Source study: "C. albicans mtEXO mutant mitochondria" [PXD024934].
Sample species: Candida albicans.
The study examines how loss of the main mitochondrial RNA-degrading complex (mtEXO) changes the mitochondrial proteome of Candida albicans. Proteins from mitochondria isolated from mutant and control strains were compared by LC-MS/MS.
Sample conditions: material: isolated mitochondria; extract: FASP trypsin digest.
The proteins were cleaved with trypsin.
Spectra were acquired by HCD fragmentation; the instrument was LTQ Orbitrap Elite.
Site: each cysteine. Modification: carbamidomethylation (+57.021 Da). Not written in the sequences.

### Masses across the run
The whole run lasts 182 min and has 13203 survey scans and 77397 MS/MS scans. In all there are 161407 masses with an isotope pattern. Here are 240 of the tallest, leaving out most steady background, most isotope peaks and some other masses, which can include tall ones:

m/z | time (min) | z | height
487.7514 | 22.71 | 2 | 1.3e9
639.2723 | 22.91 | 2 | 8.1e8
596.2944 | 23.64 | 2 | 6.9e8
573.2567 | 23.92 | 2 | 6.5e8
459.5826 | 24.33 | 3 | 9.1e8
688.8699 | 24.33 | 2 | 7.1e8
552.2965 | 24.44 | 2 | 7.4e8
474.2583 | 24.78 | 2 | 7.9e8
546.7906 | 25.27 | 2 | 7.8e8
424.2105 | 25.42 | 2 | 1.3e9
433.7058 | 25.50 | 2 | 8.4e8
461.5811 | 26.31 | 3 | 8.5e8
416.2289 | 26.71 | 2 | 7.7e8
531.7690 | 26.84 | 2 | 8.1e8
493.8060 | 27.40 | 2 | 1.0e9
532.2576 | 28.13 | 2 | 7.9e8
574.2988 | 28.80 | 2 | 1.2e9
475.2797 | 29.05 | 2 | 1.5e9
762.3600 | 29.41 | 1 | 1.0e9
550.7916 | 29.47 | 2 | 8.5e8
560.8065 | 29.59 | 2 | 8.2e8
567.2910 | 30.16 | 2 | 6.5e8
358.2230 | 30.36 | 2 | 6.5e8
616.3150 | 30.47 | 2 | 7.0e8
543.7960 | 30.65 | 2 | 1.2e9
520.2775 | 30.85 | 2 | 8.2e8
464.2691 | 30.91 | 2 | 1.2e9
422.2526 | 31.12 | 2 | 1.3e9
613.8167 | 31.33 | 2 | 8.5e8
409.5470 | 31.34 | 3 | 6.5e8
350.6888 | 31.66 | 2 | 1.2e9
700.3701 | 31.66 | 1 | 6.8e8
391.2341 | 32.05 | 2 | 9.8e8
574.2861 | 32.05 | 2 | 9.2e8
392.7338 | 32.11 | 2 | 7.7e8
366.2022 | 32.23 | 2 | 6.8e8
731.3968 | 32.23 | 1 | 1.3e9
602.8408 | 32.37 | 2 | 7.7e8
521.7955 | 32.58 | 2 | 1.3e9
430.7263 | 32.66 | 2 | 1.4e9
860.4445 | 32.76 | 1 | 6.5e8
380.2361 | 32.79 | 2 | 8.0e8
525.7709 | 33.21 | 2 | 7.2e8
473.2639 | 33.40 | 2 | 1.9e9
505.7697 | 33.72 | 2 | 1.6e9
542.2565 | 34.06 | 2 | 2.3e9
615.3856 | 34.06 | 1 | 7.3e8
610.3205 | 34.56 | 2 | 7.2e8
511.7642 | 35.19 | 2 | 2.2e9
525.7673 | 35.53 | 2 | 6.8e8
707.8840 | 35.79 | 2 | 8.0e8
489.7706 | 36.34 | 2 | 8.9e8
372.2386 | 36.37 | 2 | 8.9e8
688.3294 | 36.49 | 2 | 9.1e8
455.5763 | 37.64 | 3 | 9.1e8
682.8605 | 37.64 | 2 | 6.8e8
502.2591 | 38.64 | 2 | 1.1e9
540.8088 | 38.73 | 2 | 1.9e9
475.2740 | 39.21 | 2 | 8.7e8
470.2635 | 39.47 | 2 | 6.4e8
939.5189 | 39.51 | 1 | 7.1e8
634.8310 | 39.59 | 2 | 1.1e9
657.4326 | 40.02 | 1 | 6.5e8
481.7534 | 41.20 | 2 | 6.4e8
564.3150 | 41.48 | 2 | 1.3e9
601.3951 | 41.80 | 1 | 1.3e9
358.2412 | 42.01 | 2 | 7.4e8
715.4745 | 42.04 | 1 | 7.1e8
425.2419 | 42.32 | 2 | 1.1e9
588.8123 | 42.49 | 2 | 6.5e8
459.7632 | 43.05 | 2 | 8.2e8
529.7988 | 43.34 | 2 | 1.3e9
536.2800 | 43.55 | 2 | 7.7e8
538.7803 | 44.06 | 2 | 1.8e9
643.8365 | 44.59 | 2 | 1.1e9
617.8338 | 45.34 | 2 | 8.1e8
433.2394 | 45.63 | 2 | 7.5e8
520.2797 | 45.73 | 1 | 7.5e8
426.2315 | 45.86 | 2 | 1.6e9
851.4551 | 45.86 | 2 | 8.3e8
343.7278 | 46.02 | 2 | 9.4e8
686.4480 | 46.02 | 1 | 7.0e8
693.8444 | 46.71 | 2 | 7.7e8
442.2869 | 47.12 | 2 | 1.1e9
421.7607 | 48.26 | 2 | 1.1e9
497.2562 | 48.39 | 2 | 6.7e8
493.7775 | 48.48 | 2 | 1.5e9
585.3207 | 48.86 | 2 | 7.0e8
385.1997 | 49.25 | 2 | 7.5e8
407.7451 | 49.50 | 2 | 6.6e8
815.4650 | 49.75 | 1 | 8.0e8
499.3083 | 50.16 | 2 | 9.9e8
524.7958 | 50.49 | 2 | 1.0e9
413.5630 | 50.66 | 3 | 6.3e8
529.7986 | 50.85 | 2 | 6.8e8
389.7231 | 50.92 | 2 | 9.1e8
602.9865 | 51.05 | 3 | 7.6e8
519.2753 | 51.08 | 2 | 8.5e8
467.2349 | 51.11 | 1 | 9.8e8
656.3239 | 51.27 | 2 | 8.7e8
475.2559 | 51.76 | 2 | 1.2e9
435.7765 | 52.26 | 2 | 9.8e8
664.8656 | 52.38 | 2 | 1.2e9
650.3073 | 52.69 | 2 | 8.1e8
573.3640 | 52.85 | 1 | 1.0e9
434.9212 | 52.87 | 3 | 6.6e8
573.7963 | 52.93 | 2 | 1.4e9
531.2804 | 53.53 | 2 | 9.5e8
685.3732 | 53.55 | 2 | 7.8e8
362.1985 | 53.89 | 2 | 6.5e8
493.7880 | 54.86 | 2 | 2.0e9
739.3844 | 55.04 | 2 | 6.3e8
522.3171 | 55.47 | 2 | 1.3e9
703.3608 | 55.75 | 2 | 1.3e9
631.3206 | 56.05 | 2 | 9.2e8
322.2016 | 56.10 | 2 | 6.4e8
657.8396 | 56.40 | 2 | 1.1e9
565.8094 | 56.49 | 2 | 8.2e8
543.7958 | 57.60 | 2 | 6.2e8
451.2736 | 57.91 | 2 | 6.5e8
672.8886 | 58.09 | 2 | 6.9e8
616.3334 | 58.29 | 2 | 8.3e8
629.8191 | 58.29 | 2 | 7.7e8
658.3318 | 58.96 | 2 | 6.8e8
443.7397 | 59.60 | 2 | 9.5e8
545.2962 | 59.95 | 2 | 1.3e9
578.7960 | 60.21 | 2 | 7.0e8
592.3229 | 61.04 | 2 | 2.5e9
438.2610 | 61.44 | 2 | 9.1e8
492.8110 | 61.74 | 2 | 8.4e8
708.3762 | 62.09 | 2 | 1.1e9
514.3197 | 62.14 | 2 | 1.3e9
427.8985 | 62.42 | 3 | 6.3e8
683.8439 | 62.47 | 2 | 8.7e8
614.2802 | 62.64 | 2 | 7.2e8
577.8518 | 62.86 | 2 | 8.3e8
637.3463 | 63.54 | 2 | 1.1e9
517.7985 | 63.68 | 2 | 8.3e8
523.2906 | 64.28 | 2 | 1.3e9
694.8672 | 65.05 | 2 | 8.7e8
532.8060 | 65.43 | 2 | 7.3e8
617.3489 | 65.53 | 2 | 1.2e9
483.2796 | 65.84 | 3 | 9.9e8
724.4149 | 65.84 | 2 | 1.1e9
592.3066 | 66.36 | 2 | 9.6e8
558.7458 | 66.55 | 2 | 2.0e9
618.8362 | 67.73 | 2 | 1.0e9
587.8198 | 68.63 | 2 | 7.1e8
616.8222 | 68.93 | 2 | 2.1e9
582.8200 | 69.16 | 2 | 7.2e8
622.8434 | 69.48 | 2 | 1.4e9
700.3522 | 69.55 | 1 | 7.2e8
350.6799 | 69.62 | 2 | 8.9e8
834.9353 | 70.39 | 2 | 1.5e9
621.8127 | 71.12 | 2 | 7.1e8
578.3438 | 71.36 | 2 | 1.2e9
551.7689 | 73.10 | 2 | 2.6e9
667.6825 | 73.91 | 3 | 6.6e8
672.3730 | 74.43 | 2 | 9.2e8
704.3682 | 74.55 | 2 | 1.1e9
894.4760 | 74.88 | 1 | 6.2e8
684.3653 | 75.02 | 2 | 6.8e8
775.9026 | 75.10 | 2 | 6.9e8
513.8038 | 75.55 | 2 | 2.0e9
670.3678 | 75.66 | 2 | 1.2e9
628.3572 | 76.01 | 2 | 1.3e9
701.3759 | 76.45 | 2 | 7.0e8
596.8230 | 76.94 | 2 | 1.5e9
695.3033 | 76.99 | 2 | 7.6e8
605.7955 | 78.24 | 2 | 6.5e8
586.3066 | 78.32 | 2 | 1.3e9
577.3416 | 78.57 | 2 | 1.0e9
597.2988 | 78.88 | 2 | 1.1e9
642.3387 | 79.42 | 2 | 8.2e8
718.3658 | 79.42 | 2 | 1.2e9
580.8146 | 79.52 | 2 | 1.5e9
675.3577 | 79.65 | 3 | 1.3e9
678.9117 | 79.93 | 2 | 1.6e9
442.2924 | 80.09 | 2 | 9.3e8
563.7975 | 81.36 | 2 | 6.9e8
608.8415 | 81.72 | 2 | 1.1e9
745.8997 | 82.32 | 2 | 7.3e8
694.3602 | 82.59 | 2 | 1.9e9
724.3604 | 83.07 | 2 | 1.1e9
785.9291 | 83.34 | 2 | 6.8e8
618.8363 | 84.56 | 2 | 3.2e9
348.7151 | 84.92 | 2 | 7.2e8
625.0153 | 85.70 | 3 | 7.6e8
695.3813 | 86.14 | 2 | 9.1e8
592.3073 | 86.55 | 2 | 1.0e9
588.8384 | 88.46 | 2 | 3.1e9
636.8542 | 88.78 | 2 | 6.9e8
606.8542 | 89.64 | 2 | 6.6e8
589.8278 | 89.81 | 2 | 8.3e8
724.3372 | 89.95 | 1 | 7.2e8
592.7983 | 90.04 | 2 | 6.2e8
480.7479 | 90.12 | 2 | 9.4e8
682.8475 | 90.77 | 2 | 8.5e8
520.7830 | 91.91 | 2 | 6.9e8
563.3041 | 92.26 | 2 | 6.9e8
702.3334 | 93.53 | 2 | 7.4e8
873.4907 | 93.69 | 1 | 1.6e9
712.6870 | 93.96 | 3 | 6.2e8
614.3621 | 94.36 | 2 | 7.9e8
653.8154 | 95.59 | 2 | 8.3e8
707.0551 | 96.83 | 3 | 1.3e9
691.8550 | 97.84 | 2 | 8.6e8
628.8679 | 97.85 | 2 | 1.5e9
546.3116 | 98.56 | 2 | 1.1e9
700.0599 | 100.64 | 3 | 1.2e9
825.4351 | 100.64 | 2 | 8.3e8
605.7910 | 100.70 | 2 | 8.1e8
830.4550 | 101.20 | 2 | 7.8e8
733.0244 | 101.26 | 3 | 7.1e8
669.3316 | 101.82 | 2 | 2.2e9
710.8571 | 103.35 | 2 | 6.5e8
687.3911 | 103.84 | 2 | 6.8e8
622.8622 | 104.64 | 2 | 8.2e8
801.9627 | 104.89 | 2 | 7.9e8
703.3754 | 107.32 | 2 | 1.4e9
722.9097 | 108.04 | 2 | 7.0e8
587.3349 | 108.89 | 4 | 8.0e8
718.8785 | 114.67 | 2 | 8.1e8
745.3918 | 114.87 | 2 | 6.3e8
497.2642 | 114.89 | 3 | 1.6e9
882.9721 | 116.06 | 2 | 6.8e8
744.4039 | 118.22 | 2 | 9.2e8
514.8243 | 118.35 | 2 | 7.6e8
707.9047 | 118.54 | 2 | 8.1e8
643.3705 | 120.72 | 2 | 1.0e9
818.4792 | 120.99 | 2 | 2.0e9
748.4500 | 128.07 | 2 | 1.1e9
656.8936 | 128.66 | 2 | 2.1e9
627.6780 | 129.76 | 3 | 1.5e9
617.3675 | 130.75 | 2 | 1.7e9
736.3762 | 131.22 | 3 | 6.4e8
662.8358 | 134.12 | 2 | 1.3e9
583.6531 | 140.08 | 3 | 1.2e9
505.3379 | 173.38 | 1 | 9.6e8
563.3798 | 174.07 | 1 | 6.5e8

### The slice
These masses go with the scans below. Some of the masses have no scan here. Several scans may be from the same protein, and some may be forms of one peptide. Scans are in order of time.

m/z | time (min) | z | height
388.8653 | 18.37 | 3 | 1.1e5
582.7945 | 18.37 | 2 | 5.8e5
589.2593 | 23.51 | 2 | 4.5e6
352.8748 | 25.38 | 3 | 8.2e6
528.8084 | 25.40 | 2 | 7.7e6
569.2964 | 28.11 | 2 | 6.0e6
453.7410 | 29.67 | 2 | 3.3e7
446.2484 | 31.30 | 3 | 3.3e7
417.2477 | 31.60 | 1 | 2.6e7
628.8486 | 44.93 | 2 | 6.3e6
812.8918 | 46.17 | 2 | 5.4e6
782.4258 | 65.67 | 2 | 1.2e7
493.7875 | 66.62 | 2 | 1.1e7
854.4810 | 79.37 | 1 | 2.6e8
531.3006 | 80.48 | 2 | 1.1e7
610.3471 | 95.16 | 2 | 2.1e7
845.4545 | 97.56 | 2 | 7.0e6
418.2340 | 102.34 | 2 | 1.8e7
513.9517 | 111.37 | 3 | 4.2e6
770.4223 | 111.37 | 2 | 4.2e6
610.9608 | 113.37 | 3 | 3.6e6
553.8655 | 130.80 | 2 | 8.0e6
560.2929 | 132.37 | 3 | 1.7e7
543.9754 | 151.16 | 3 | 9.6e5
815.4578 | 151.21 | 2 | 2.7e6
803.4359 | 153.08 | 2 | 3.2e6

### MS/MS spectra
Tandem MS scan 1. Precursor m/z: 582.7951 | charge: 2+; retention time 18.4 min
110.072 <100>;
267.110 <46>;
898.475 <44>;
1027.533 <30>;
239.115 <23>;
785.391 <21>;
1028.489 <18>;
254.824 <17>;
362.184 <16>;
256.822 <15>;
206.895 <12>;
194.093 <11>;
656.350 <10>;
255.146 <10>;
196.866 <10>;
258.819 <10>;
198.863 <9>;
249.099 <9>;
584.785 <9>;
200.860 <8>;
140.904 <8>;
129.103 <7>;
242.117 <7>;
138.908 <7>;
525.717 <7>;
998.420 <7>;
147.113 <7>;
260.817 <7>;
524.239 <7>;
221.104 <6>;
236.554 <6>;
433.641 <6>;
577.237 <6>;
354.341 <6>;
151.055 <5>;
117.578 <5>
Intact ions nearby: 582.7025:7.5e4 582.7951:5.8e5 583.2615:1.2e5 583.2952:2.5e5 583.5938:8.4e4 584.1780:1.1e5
Best match: HEIEQQQPR [high, 90%]
From: Mhp1p (MHP1, A0A1D8PT36)
Ions assigned: 110.07 (immonium H), 239.12 (a2), 249.10 (b2-H2O), 255.15 (y2-NH3), 267.11 (b2), 362.18 (b3-H2O), 656.35 (y5), 785.39 (y6), 898.48 (y7), 1027.53 (y8)

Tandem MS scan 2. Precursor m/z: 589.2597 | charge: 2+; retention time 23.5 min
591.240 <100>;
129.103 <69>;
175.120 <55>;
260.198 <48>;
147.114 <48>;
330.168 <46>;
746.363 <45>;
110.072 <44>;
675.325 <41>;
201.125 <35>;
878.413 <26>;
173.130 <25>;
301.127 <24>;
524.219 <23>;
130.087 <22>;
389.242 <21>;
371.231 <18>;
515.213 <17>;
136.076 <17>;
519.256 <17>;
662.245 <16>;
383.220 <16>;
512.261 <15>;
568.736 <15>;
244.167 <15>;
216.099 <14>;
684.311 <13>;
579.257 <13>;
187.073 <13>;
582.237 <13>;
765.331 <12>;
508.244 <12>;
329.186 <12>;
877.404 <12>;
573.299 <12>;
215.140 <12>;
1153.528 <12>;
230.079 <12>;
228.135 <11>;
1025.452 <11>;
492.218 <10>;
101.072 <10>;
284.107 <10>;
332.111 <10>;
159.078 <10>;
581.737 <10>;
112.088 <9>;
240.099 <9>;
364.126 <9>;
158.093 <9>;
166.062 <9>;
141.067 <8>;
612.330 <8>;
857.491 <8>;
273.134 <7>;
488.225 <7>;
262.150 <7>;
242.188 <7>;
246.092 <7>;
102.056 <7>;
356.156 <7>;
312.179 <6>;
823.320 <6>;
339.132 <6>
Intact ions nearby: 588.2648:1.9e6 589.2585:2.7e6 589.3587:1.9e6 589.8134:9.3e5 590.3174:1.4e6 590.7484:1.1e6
Best match: ADNMAYEAHR [very high, 99%]
From: Mitochondrial group I intron splicing factor CCM1 (CAALFM_C113010WA, A0A1D8PFL0)
Ions assigned: 102.06 (immonium E), 110.07 (immonium H), 112.09 (immonium R-NH3), 136.08 (immonium Y), 158.09 (y1-NH3), 159.08 (a2), 175.12 (y1), 187.07 (b2), 312.18 (y2), 383.22 (y3), 512.26 (y4), 675.33 (y5), 746.36 (y6), 877.40 (y7)

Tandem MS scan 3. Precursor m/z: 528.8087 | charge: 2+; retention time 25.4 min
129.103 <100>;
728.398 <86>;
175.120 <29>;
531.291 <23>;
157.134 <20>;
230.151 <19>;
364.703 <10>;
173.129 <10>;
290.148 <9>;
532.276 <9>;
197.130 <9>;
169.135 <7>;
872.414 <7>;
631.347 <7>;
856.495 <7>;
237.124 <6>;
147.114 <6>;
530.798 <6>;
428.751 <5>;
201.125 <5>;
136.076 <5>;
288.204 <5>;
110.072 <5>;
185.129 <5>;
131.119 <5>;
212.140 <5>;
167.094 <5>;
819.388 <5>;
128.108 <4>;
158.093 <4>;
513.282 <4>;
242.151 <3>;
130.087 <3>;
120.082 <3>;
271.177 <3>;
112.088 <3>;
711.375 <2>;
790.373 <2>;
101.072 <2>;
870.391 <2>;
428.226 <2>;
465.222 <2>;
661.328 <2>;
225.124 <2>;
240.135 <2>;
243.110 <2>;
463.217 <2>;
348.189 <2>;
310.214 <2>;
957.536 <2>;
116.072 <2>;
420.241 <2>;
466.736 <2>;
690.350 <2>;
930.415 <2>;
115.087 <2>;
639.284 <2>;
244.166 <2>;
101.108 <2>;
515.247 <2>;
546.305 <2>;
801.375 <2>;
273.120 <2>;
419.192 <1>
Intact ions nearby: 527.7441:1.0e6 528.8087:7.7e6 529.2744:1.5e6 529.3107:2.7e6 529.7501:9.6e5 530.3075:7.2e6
Best match: VTKPVIEDR [very high, 99%]
From: Sbp1p (SBP1, Q5ANP6)
Ions assigned: 101.11 (immonium K), 112.09 (immonium R-NH3), 158.09 (y1-NH3), 173.13 (a2), 175.12 (y1), 201.13 (b2), 273.12 (y2-NH3), 290.15 (y2), 310.21 (PVI internal), 364.70 (y6++), 419.19 (y3), 420.24 (y7-NH3++), 428.75 (y7++), 515.25 (y4-NH3), 532.28 (y4), 631.35 (y5), 711.38 (y6-NH3), 728.40 (y6), 856.50 (y7), 957.54 (y8)

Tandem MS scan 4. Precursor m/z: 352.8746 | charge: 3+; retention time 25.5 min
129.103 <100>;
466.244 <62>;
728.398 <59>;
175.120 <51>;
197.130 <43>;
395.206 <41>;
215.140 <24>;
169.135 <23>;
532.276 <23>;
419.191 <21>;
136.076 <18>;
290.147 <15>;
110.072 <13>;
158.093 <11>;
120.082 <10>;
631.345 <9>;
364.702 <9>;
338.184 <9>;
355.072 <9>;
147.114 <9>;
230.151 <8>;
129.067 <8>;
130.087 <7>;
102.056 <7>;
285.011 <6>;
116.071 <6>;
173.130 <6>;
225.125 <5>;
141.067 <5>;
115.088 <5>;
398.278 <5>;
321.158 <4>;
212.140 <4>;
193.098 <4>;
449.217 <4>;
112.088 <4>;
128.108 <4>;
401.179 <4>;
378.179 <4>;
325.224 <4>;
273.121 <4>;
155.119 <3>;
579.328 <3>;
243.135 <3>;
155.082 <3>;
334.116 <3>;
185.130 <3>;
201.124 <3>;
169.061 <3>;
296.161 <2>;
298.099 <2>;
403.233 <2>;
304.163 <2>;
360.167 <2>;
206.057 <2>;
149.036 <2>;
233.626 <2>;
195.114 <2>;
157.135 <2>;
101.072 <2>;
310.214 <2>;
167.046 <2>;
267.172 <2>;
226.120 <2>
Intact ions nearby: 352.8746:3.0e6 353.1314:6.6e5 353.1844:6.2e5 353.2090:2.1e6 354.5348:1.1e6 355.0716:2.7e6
Same neutral mass as scan 3, at another charge and at about the same time. Shared peaks include scan 3's b2, y1, y2, y3, y4, y5, y6 and y6++.
Best match: VTKPVIEDR [very high, 99%]
From: Sbp1p (SBP1, Q5ANP6)
Ions assigned: 102.06 (immonium E), 112.09 (immonium R-NH3), 158.09 (y1-NH3), 173.13 (a2), 175.12 (y1), 201.12 (b2), 273.12 (y2-NH3), 290.15 (y2), 310.21 (PVI internal), 325.22 (KPV internal), 364.70 (y6++), 401.18 (y3-H2O), 419.19 (y3), 532.28 (y4), 631.35 (y5), 728.40 (y6)

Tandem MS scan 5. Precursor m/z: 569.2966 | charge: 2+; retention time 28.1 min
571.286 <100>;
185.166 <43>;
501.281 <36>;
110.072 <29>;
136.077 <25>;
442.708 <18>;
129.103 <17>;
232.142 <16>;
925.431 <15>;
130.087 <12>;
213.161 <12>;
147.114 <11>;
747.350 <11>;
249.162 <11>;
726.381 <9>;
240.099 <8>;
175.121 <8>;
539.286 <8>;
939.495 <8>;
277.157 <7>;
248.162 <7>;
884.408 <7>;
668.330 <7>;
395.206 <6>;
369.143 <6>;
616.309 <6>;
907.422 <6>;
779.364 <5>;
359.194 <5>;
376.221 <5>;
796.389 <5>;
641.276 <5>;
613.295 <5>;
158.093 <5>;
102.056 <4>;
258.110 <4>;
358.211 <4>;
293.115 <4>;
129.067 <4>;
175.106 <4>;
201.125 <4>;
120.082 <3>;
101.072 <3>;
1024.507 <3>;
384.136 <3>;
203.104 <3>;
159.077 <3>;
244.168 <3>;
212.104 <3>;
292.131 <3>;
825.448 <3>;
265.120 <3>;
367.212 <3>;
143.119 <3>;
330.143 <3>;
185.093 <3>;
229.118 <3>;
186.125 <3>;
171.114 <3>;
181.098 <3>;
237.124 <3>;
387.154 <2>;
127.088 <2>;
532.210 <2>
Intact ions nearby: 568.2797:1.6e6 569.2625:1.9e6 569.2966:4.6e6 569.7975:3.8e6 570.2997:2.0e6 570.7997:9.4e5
Best match: LVEQEYQTK [very high, 99%]
From: Mitochondrial group I intron splicing factor CCM1 (CAALFM_C113010WA, A0A1D8PFL0)
Ions assigned: 101.07 (immonium Q), 102.06 (immonium E), 129.10 (y1-H2O), 130.09 (y1-NH3), 136.08 (immonium Y), 147.11 (y1), 185.17 (a2), 213.16 (b2), 248.16 (y2), 358.21 (y3-H2O), 359.19 (y3-NH3), 369.14 (EQE-H2O internal), 376.22 (y3), 387.15 (EQE internal), 539.29 (y4), 668.33 (y5), 779.36 (y6-NH3), 796.39 (y6), 907.42 (y7-H2O), 925.43 (y7), 1024.51 (y8)

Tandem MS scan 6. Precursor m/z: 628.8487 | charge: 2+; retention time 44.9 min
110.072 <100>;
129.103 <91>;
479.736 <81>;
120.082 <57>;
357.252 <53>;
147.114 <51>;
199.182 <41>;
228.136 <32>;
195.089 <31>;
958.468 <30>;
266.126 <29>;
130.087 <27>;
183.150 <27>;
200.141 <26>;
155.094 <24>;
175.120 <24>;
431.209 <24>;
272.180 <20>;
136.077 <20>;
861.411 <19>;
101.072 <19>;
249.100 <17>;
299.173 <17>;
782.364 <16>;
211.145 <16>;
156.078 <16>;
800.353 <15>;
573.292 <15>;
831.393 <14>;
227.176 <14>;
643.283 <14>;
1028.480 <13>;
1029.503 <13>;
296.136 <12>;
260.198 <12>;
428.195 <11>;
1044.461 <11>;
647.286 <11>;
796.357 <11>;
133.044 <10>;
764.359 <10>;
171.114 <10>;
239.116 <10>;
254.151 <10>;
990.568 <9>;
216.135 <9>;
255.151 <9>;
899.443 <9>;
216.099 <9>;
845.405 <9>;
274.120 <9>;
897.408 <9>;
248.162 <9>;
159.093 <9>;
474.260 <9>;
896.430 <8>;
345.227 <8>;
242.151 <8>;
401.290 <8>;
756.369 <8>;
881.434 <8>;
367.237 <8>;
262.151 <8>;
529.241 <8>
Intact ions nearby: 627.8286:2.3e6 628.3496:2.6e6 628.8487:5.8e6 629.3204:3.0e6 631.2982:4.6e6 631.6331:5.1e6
Best match: HQAVNYSVPIK at M+1 [very high, 99%]
From: Mhp1p (MHP1, A0A1D8PT36)
Ions assigned: 101.07 (immonium Q), 110.07 (immonium H), 129.10 (y1-H2O), 130.09 (y1-NH3), 136.08 (immonium Y), 147.11 (y1), 249.10 (b2-NH3), 260.20 (y2), 266.13 (b2), 272.18 (y5++), 299.17 (QAV internal), 357.25 (y3), 782.36 (b7-H2O), 881.43 (b8-H2O), 899.44 (b8), 990.57 (y9)

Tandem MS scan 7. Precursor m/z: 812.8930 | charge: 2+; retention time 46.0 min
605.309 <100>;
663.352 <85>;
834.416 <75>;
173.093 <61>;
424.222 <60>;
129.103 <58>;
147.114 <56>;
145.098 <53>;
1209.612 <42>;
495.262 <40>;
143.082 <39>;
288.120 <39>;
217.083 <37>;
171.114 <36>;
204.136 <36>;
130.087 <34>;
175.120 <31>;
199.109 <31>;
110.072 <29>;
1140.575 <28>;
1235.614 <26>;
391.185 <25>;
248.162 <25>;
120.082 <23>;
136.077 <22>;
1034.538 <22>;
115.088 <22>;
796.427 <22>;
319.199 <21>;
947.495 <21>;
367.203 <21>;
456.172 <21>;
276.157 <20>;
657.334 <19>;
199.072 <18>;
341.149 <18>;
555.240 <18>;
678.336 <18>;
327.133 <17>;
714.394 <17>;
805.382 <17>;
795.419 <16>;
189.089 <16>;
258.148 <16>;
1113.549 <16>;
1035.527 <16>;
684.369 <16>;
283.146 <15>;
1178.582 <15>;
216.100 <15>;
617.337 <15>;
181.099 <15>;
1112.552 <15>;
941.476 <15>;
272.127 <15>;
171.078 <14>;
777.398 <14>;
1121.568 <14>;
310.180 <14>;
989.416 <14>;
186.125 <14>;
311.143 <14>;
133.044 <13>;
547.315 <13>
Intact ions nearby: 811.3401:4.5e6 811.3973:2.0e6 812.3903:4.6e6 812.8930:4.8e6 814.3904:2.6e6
Best match: ESPTPPGNHQDGLFK at M+1 [moderate, 70%]
From: Mhp1p (MHP1, A0A1D8PT36), if the peptide is right
Ions assigned: 110.07 (immonium H), 120.08 (immonium F), 129.10 (y1-H2O), 130.09 (y1-NH3), 147.11 (y1), 189.09 (a2), 199.07 (b2-H2O), 217.08 (b2), 605.31 (y11++), 1112.55 (y10), 1113.55 (y10 13C), 1209.61 (y11)

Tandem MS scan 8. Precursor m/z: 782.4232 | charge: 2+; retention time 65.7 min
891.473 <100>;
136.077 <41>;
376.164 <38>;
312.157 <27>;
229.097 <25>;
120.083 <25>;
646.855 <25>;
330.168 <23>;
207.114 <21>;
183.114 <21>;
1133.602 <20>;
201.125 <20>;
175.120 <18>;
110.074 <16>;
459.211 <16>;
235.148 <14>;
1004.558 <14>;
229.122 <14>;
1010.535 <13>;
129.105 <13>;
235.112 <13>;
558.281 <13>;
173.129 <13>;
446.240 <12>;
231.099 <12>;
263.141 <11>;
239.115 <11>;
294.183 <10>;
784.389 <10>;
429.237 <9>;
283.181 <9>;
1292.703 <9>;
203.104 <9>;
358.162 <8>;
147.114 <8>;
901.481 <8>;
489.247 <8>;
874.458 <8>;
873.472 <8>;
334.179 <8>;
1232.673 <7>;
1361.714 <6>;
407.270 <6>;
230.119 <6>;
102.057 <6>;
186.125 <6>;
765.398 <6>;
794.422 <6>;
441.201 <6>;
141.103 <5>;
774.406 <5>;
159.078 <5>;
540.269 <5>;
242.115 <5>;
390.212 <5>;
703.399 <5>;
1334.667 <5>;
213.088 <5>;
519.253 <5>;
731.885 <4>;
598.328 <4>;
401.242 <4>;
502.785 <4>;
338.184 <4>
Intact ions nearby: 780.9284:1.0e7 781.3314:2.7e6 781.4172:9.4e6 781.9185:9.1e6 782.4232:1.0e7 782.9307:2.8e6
Best match: VTEVEIPFKENTR at M+2 [very high, 99%]
From: Sbp1p (SBP1, Q5ANP6)
Ions assigned: 120.08 (immonium F), 173.13 (a2), 175.12 (y1), 183.11 (b2-H2O), 201.13 (b2), 203.10 (TE-CO internal), 213.09 (TE-H2O internal), 229.12 (EV internal), 231.10 (TE internal), 312.16 (b3-H2O), 330.17 (b3), 358.16 (EVE internal), 390.21 (y3), 401.24 (a4), 429.24 (b4), 446.24 (y7++), 459.21 (TEVE internal), 502.79 (y8++), 519.25 (y4), 540.27 (b5-H2O), 558.28 (b5), 731.89 (y12++), 794.42 (y6), 891.47 (y7), 1004.56 (y8), 1133.60 (y9), 1232.67 (y10), 1361.71 (y11)

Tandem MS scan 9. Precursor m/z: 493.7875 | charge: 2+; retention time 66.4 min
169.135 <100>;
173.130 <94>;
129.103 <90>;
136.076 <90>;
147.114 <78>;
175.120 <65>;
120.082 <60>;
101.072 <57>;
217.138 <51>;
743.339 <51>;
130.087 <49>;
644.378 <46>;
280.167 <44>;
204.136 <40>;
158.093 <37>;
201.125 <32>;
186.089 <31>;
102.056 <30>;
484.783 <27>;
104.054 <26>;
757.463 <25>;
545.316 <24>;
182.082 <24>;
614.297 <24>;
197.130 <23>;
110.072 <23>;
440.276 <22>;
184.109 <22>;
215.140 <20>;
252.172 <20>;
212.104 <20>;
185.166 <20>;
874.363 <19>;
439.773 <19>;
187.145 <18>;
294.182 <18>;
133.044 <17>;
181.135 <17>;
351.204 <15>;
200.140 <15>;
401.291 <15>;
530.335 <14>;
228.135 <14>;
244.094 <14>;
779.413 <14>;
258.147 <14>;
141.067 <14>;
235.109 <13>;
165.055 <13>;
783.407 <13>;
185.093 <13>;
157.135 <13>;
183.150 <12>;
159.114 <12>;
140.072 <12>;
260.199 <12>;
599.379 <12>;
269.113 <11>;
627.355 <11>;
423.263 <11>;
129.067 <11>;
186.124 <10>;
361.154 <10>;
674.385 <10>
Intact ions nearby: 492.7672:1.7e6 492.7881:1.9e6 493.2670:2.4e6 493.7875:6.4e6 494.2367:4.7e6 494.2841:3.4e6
Best match: QTINELLR [very high, 99%]
From: Mhp1p (MHP1, A0A1D8PT36)
Ions assigned: 101.07 (a1), 102.06 (immonium E), 158.09 (y1-NH3), 175.12 (y1), 212.10 (b2-H2O), 401.29 (y3), 484.78 (precursor-H2O++), 530.34 (y4), 627.36 (y5-NH3), 644.38 (y5), 757.46 (y6)

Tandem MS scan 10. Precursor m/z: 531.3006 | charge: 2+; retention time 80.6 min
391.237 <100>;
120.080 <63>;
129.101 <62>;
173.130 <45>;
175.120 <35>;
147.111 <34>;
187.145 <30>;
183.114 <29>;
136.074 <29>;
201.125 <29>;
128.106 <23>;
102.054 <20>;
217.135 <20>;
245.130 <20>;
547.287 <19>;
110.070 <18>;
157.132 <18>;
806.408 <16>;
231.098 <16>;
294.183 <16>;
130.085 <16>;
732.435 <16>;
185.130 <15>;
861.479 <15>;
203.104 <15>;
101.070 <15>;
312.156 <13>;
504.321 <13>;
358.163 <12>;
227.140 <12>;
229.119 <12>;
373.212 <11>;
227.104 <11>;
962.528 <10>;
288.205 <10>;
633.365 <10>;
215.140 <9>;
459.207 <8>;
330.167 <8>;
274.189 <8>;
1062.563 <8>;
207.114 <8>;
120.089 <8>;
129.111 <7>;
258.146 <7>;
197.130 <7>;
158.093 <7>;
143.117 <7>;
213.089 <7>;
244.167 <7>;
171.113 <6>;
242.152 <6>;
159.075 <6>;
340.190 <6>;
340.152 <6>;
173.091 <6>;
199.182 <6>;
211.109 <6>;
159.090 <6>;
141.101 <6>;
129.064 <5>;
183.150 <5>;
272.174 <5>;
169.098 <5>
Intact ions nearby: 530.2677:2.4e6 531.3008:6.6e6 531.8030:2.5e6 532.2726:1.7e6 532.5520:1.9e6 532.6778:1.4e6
Best match: VTEVEIPFK [very high, 99%]
From: Sbp1p (SBP1, Q5ANP6)
Ions assigned: 120.08 (immonium F), 130.09 (y1-NH3), 147.11 (y1), 173.13 (a2), 183.11 (b2-H2O), 201.13 (b2), 203.10 (TE-CO internal), 211.11 (EV-H2O internal), 213.09 (TE-H2O internal), 217.14 (PF-CO internal), 229.12 (EV internal), 231.10 (TE internal), 245.13 (PF internal), 294.18 (y2), 312.16 (b3-H2O), 330.17 (b3), 340.15 (EVE-H2O internal), 340.19 (EIP internal), 358.16 (EVE internal), 391.24 (y3), 504.32 (y4), 633.37 (y5), 732.44 (y6), 861.48 (y7), 962.53 (y8)

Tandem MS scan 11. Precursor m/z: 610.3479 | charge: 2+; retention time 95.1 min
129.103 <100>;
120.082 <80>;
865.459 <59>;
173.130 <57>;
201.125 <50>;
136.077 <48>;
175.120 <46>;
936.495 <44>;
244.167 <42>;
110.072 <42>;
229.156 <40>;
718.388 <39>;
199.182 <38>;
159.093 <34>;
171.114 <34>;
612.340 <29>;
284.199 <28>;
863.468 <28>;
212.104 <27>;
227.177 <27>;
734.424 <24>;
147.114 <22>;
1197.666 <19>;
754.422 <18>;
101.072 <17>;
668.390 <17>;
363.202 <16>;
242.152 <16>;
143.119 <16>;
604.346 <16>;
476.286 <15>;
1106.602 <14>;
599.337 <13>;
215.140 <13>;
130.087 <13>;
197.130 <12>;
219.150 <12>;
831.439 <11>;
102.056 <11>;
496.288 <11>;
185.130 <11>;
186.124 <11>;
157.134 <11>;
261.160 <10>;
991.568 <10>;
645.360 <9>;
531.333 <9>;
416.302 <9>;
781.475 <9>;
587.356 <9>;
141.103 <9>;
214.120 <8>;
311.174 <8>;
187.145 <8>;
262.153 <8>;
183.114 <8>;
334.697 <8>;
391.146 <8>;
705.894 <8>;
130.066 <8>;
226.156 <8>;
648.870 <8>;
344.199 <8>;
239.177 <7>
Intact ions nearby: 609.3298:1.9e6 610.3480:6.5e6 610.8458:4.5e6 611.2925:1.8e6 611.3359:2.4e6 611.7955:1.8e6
Best match: LGLAFNQLTSR [very high, 99%]
From: Mhp1p (MHP1, A0A1D8PT36)
Ions assigned: 101.07 (immonium Q), 120.08 (immonium F), 143.12 (a2), 171.11 (b2), 175.12 (y1), 242.15 (GLA internal), 262.15 (y2), 284.20 (b3), 363.20 (y3), 476.29 (y4), 604.35 (y5), 718.39 (y6), 865.46 (y7), 936.50 (y8), 1106.60 (y10)

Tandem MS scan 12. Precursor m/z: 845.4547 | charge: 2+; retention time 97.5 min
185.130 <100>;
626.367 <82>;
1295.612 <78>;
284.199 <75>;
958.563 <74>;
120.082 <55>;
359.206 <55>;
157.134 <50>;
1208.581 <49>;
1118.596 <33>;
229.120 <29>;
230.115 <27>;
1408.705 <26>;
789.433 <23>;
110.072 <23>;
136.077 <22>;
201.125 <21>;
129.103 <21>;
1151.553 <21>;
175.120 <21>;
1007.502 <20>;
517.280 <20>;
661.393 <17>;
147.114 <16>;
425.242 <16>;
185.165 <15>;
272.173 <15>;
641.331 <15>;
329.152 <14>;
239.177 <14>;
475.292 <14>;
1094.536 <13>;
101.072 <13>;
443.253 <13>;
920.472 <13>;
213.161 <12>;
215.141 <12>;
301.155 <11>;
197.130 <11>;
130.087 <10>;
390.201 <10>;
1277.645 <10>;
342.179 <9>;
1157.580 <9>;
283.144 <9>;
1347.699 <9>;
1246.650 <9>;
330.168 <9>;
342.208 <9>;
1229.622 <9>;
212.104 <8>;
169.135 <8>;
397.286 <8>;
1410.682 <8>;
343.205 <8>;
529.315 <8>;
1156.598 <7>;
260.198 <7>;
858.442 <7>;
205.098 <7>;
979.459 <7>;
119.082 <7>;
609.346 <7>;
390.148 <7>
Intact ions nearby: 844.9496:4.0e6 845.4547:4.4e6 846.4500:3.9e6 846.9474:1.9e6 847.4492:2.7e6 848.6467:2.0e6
Best match: LDITQCPSLSVNTLK at M+1 [very high, 99%]
From: Mhp1p (MHP1, A0A1D8PT36)
Ions assigned: 101.07 (immonium Q), 129.10 (y1-H2O), 130.09 (y1-NH3), 147.11 (y1), 201.13 (a2), 229.12 (b2), 260.20 (y2), 283.14 (SVN-H2O internal), 301.16 (SVN internal), 330.17 (DIT internal), 342.21 (b3), 390.15 (TQC internal), 425.24 (b4-H2O), 443.25 (b4), 475.29 (y4), 661.39 (y6), 958.56 (y9), 1118.60 (y10), 1229.62 (y11-NH3), 1246.65 (y11), 1347.70 (y12)

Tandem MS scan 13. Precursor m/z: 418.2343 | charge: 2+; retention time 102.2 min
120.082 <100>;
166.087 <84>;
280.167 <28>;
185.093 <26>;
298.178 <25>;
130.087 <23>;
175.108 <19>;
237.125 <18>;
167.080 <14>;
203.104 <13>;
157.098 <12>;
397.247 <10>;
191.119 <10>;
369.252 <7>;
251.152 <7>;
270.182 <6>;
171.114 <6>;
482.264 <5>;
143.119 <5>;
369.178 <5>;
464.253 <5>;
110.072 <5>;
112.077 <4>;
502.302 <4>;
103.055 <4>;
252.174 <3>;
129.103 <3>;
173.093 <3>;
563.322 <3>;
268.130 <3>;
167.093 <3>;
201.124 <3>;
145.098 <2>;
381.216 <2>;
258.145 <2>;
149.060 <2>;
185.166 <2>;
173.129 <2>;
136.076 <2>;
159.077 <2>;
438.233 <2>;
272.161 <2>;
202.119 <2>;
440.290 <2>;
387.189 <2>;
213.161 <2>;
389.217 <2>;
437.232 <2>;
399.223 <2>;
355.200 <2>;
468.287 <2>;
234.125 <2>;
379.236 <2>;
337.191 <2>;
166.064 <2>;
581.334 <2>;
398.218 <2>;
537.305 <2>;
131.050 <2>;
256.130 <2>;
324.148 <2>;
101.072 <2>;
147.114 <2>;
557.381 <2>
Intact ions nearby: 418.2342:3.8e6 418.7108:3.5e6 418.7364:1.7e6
Best match: unidentified

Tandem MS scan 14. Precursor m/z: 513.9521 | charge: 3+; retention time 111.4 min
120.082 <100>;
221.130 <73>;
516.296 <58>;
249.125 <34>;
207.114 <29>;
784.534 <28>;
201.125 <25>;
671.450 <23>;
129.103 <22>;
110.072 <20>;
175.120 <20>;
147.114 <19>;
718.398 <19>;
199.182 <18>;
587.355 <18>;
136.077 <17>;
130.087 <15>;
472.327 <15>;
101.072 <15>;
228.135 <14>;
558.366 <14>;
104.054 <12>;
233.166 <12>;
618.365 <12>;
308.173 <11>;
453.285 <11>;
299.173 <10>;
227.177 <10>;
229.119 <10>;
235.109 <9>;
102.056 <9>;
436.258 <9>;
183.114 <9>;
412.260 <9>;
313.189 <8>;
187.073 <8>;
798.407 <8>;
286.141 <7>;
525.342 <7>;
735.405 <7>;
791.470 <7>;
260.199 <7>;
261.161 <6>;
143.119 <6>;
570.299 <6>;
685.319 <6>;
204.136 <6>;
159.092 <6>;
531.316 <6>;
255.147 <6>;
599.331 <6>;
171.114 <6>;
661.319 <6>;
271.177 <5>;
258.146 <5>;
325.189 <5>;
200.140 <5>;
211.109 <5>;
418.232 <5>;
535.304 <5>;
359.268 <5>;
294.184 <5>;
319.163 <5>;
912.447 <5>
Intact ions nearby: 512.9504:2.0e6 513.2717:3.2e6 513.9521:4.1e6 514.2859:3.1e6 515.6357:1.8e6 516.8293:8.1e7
Best match: GLHLNSTVMDALIR [very high, 99%]
From: Mitochondrial group I intron splicing factor CCM1 (CAALFM_C113010WA, A0A1D8PFL0)
Ions assigned: 104.05 (immonium M), 110.07 (immonium H), 143.12 (a2), 171.11 (b2), 175.12 (y1), 271.18 (y2-NH3), 294.18 (y5++), 308.17 (b3), 472.33 (y4), 535.30 (b5), 587.36 (y5), 718.40 (y6)

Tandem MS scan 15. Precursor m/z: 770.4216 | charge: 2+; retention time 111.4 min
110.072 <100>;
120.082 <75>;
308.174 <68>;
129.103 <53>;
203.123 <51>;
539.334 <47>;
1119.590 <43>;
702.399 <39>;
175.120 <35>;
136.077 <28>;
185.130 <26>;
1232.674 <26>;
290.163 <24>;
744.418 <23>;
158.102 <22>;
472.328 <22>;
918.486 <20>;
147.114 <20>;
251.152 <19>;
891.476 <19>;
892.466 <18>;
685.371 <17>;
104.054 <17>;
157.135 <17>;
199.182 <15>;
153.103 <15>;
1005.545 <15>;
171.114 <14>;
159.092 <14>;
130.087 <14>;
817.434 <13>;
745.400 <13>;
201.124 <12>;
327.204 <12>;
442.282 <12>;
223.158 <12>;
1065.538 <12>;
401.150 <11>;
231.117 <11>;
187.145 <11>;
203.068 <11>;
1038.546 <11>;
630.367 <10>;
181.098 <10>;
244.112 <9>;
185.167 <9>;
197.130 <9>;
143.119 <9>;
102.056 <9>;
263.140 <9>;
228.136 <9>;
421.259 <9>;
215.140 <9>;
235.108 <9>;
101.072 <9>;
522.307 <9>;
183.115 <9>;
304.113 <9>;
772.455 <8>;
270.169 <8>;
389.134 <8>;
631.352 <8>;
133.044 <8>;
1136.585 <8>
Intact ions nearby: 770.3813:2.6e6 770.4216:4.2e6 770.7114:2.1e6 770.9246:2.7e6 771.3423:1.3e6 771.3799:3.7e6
Same neutral mass as scan 14, at another charge and at about the same time. Recurring here: scan 14's b2, b3, y1 and y4.
Best match: GLHLNSTVMDALIR [high, 90%]
From: Mitochondrial group I intron splicing factor CCM1 (CAALFM_C113010WA, A0A1D8PFL0)
Ions assigned: 104.05 (immonium M), 110.07 (immonium H), 143.12 (a2), 153.10 (b2-H2O), 171.11 (b2), 175.12 (y1), 290.16 (b3-H2O), 308.17 (b3), 421.26 (b4), 472.33 (y4), 685.37 (y12++), 1005.55 (y9), 1119.59 (y10), 1232.67 (y11)

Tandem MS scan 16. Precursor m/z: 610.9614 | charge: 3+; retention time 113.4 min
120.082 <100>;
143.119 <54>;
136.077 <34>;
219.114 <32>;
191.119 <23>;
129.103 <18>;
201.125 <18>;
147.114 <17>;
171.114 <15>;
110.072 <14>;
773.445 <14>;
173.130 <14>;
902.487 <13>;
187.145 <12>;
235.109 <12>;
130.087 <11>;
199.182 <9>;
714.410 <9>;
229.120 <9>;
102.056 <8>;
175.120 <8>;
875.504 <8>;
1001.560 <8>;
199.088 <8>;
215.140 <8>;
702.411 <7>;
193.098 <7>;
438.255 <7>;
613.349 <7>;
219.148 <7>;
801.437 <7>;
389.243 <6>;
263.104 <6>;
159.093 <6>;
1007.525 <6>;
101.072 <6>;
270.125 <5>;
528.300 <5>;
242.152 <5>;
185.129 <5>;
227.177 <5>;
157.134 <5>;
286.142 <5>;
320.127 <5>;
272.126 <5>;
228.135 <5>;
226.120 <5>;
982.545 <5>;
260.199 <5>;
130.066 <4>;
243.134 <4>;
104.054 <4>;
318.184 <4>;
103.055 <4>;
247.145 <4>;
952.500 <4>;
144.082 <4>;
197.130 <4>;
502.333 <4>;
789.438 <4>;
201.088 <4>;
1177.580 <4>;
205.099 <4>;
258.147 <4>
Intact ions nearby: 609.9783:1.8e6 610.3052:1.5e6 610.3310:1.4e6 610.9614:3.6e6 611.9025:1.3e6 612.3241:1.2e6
Best match: GIDFGYNDFSSVHMLK at M+1 [high, 95%]
From: Mhp1p (MHP1, A0A1D8PT36)
Ions assigned: 104.05 (immonium M), 110.07 (immonium H), 120.08 (immonium F), 129.10 (y1-H2O), 130.09 (y1-NH3), 136.08 (immonium Y), 143.12 (a2), 147.11 (y1), 171.11 (b2), 201.13 (ID-CO internal), 205.10 (FG internal), 229.12 (ID internal), 235.11 (FS internal), 258.15 (a3), 260.20 (y2), 263.10 (DF internal), 286.14 (b3), 320.13 (DFG internal), 528.30 (y4), 801.44 (y7), 1177.58 (y10)

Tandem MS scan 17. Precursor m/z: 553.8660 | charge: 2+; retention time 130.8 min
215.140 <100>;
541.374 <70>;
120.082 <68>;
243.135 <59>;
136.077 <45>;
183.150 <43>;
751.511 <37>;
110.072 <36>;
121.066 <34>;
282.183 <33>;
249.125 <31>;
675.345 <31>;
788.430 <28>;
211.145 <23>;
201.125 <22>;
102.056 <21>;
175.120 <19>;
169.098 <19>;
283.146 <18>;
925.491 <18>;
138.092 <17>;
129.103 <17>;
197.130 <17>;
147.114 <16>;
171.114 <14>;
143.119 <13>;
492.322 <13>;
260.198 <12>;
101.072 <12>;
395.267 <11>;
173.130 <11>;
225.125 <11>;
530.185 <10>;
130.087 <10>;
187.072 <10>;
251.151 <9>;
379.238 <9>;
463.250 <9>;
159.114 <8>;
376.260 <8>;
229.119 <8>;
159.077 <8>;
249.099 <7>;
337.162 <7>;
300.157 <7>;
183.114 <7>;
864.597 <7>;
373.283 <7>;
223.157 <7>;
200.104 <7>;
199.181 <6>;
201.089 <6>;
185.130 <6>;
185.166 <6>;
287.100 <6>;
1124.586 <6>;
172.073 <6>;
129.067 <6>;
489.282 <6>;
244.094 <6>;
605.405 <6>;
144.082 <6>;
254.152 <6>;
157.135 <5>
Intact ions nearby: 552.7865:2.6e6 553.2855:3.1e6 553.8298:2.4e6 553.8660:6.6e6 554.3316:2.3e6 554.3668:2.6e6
Best match: EILPIPAILK [very high, 99%]
From: Mhp1p (MHP1, A0A1D8PT36)
Ions assigned: 102.06 (a1), 129.10 (y1-H2O), 130.09 (y1-NH3), 147.11 (y1), 215.14 (a2), 225.13 (b2-H2O), 243.14 (b2), 260.20 (y2), 282.18 (IPA internal), 373.28 (y3), 376.26 (y7++), 379.24 (PIPA internal), 395.27 (IPAI internal), 492.32 (PIPAI internal), 541.37 (y5), 605.41 (PIPAIL internal), 751.51 (y7), 864.60 (y8)
Probable second peptide in the scan: NGDQDLVLEVAQHLGENTVR [z=4] - 172.07 (b2), 175.12 (y1), 287.10 (b3), 489.28 (y4), 530.19 (b5), 675.35 (y6), 788.43 (y7), 925.49 (y8), 1124.59 (y10)

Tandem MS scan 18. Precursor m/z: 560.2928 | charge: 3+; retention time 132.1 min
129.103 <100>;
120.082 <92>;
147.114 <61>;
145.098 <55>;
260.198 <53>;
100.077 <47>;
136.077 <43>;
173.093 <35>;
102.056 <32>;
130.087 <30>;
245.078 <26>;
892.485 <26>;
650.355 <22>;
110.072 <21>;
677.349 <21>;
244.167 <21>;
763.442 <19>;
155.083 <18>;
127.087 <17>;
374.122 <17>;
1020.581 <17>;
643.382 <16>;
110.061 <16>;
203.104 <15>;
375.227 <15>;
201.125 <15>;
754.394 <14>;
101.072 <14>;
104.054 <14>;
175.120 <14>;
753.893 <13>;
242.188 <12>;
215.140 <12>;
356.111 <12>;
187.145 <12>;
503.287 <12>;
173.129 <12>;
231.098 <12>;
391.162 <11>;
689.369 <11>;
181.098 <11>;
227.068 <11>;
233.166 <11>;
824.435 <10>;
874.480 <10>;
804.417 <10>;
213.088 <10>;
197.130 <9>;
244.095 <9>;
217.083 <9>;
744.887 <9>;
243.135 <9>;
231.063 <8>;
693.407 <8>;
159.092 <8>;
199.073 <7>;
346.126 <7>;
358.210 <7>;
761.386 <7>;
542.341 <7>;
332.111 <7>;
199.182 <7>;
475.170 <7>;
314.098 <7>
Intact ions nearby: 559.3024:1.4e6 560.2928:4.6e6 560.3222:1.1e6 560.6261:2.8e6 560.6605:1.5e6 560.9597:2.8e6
Best match: ATEDELKELFQDLK [very high, 99%]
From: Sbp1p (SBP1, Q5ANP6)
Ions assigned: 101.07 (immonium Q), 102.06 (immonium E), 120.08 (immonium F), 129.10 (y1-H2O), 130.09 (y1-NH3), 145.10 (a2), 147.11 (y1), 155.08 (b2-H2O), 173.09 (b2), 203.10 (TE-CO internal), 213.09 (TE-H2O internal), 215.14 (EL-CO internal), 217.08 (ED-CO internal), 227.07 (ED-H2O internal), 231.10 (TE internal), 242.19 (y2-H2O), 243.14 (EL internal), 244.10 (QD internal), 245.08 (ED internal), 260.20 (y2), 346.13 (TED internal), 356.11 (EDE-H2O internal), 374.12 (EDE internal), 375.23 (y3), 391.16 (FQD internal), 475.17 (TEDE internal), 503.29 (y4), 650.36 (y5), 689.37 (y11++), 744.89 (y12-H2O++), 753.89 (y12++), 754.39 (y12++ 13C), 763.44 (y6), 804.42 (y13++), 874.48 (y7-H2O), 892.49 (y7), 1020.58 (y8)

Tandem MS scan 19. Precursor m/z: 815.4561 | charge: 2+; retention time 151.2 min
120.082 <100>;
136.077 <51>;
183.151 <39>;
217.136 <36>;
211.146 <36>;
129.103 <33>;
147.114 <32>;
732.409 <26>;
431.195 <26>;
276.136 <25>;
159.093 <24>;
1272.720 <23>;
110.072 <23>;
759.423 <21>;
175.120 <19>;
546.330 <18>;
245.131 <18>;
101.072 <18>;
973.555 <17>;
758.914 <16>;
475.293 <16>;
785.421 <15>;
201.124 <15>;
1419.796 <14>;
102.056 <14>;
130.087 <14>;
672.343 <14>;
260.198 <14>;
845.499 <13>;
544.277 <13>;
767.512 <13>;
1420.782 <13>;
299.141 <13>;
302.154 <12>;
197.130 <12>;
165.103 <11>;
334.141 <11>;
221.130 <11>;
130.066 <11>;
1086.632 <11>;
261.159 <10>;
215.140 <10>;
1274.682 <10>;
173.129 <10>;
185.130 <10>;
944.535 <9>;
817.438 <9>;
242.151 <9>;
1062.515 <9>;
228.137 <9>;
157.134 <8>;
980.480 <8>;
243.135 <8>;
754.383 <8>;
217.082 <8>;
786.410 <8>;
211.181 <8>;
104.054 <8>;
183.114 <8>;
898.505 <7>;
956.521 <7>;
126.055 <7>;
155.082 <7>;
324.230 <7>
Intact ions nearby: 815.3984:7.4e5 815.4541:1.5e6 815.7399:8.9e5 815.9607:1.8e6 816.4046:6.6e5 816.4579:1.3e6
Best match: IPFGEIQIWASQLK [very high, 99%]
From: Mitochondrial group I intron splicing factor CCM1 (CAALFM_C113010WA, A0A1D8PFL0)
Ions assigned: 101.07 (immonium Q), 102.06 (immonium E), 120.08 (immonium F), 129.10 (y1-H2O), 130.09 (y1-NH3), 147.11 (y1), 159.09 (immonium W), 183.15 (a2), 211.15 (b2), 215.14 (EI-CO internal), 217.14 (PF-CO internal), 242.15 (IQ internal), 243.14 (EI internal), 245.13 (PF internal), 260.20 (y2), 302.15 (PFG internal), 334.14 (FGE internal), 431.20 (PFGE internal), 475.29 (y4), 544.28 (b5), 546.33 (y5), 672.34 (PFGEIQ internal), 732.41 (y6), 758.91 (y13++), 759.42 (y13++ 13C), 785.42 (b7), 845.50 (y7), 898.51 (b8), 956.52 (y8-NH3), 973.56 (y8), 1086.63 (y9), 1272.72 (y11), 1419.80 (y12)

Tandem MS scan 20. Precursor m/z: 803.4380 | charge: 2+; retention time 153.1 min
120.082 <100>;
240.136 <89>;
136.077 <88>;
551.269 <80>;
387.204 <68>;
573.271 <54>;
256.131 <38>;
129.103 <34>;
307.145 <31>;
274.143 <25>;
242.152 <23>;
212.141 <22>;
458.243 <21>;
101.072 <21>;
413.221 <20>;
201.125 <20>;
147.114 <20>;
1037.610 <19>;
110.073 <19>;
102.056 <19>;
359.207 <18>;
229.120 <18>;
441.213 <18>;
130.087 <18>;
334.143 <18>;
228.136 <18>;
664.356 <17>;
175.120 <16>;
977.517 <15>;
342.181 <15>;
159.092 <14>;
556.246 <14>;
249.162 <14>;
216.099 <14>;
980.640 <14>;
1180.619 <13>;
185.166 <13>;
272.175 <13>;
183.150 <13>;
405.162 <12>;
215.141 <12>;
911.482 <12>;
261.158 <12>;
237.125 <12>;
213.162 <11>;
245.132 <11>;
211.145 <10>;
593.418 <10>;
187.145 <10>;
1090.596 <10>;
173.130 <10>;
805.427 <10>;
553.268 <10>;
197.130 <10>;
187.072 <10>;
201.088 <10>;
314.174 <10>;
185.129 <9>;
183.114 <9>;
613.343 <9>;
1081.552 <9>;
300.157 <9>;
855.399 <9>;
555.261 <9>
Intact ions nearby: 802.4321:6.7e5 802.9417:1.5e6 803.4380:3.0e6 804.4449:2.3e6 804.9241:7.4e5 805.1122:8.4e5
Best match: SSVLQ(+0.98)IAEILPFCK [moderate, 75%] or SSVLQIAEILPFCK at M+1 [very low, 15%]
A deamidated peptide is hard to tell from a heavier isotope of the unmodified one.
From: Mhp1p (MHP1, A0A1D8PT36)
Ions assigned under the best match: 102.06 (immonium E), 120.08 (immonium F), 129.10 (y1-H2O), 130.09 (y1-NH3), 147.11 (y1), 256.13 (b3-H2O), 274.14 (b3), 307.15 (y2), 314.17 (Q(+0.98)IA internal), 405.16 (PFC internal), 551.27 (y4), 664.36 (y5), 977.52 (y8), 1090.60 (y9)

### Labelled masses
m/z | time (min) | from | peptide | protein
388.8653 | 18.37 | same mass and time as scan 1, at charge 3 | HEIEQQQPR | MHP1
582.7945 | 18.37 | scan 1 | HEIEQQQPR | MHP1
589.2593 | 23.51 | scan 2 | ADNMAYEAHR | Mitochondrial group I intron splicing factor CCM1 (A0A1D8PFL0)
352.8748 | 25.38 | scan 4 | VTKPVIEDR | SBP1
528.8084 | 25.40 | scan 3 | VTKPVIEDR | SBP1
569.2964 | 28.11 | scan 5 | LVEQEYQTK | Mitochondrial group I intron splicing factor CCM1 (A0A1D8PFL0)
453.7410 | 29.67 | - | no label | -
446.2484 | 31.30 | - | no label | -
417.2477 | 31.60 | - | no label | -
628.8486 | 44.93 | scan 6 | HQAVNYSVPIK at M+1 | MHP1
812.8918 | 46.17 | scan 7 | ESPTPPGNHQDGLFK at M+1 (uncertain) | MHP1, if the peptide is right
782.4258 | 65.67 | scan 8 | VTEVEIPFKENTR at M+2 | SBP1
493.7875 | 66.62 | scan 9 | QTINELLR | MHP1
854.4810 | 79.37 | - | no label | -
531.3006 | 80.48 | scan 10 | VTEVEIPFK | SBP1
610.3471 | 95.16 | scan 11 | LGLAFNQLTSR | MHP1
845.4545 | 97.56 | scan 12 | LDITQCPSLSVNTLK at M+1 | MHP1
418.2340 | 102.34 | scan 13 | no label | -
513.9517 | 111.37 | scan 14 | GLHLNSTVMDALIR | Mitochondrial group I intron splicing factor CCM1 (A0A1D8PFL0)
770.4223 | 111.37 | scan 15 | GLHLNSTVMDALIR | Mitochondrial group I intron splicing factor CCM1 (A0A1D8PFL0)
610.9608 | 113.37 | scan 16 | GIDFGYNDFSSVHMLK at M+1 | MHP1
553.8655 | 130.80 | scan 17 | EILPIPAILK | MHP1
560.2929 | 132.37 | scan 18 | ATEDELKELFQDLK | SBP1
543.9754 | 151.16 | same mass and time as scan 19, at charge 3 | IPFGEIQIWASQLK | Mitochondrial group I intron splicing factor CCM1 (A0A1D8PFL0)
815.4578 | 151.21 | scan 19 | IPFGEIQIWASQLK | Mitochondrial group I intron splicing factor CCM1 (A0A1D8PFL0)
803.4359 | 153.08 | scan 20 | SSVLQ(+0.98)IAEILPFCK (uncertain) | MHP1

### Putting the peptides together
- Scans 1, 6, 9, 11, 12, 16, 17 and 20: 8 peptides of Mhp1p (MHP1, A0A1D8PT36). These scans cover residues 139-147, 468-478, 494-503, 599-613, 686-696, 713-728, 835-848 and 970-977 of its 1209 residues. Scan 7 may belong here too.
- Scans 2, 5, 14, 15 and 19: 4 peptides of Mitochondrial group I intron splicing factor CCM1 (CAALFM_C113010WA, A0A1D8PFL0). These scans cover residues 311-319, 463-476, 602-611 and 615-628 of its 1174 residues.
- Scans 3, 4, 8, 10 and 18: 4 peptides of Sbp1p (SBP1, Q5ANP6). These scans cover residues 9-17 and 27-53 of its 282 residues.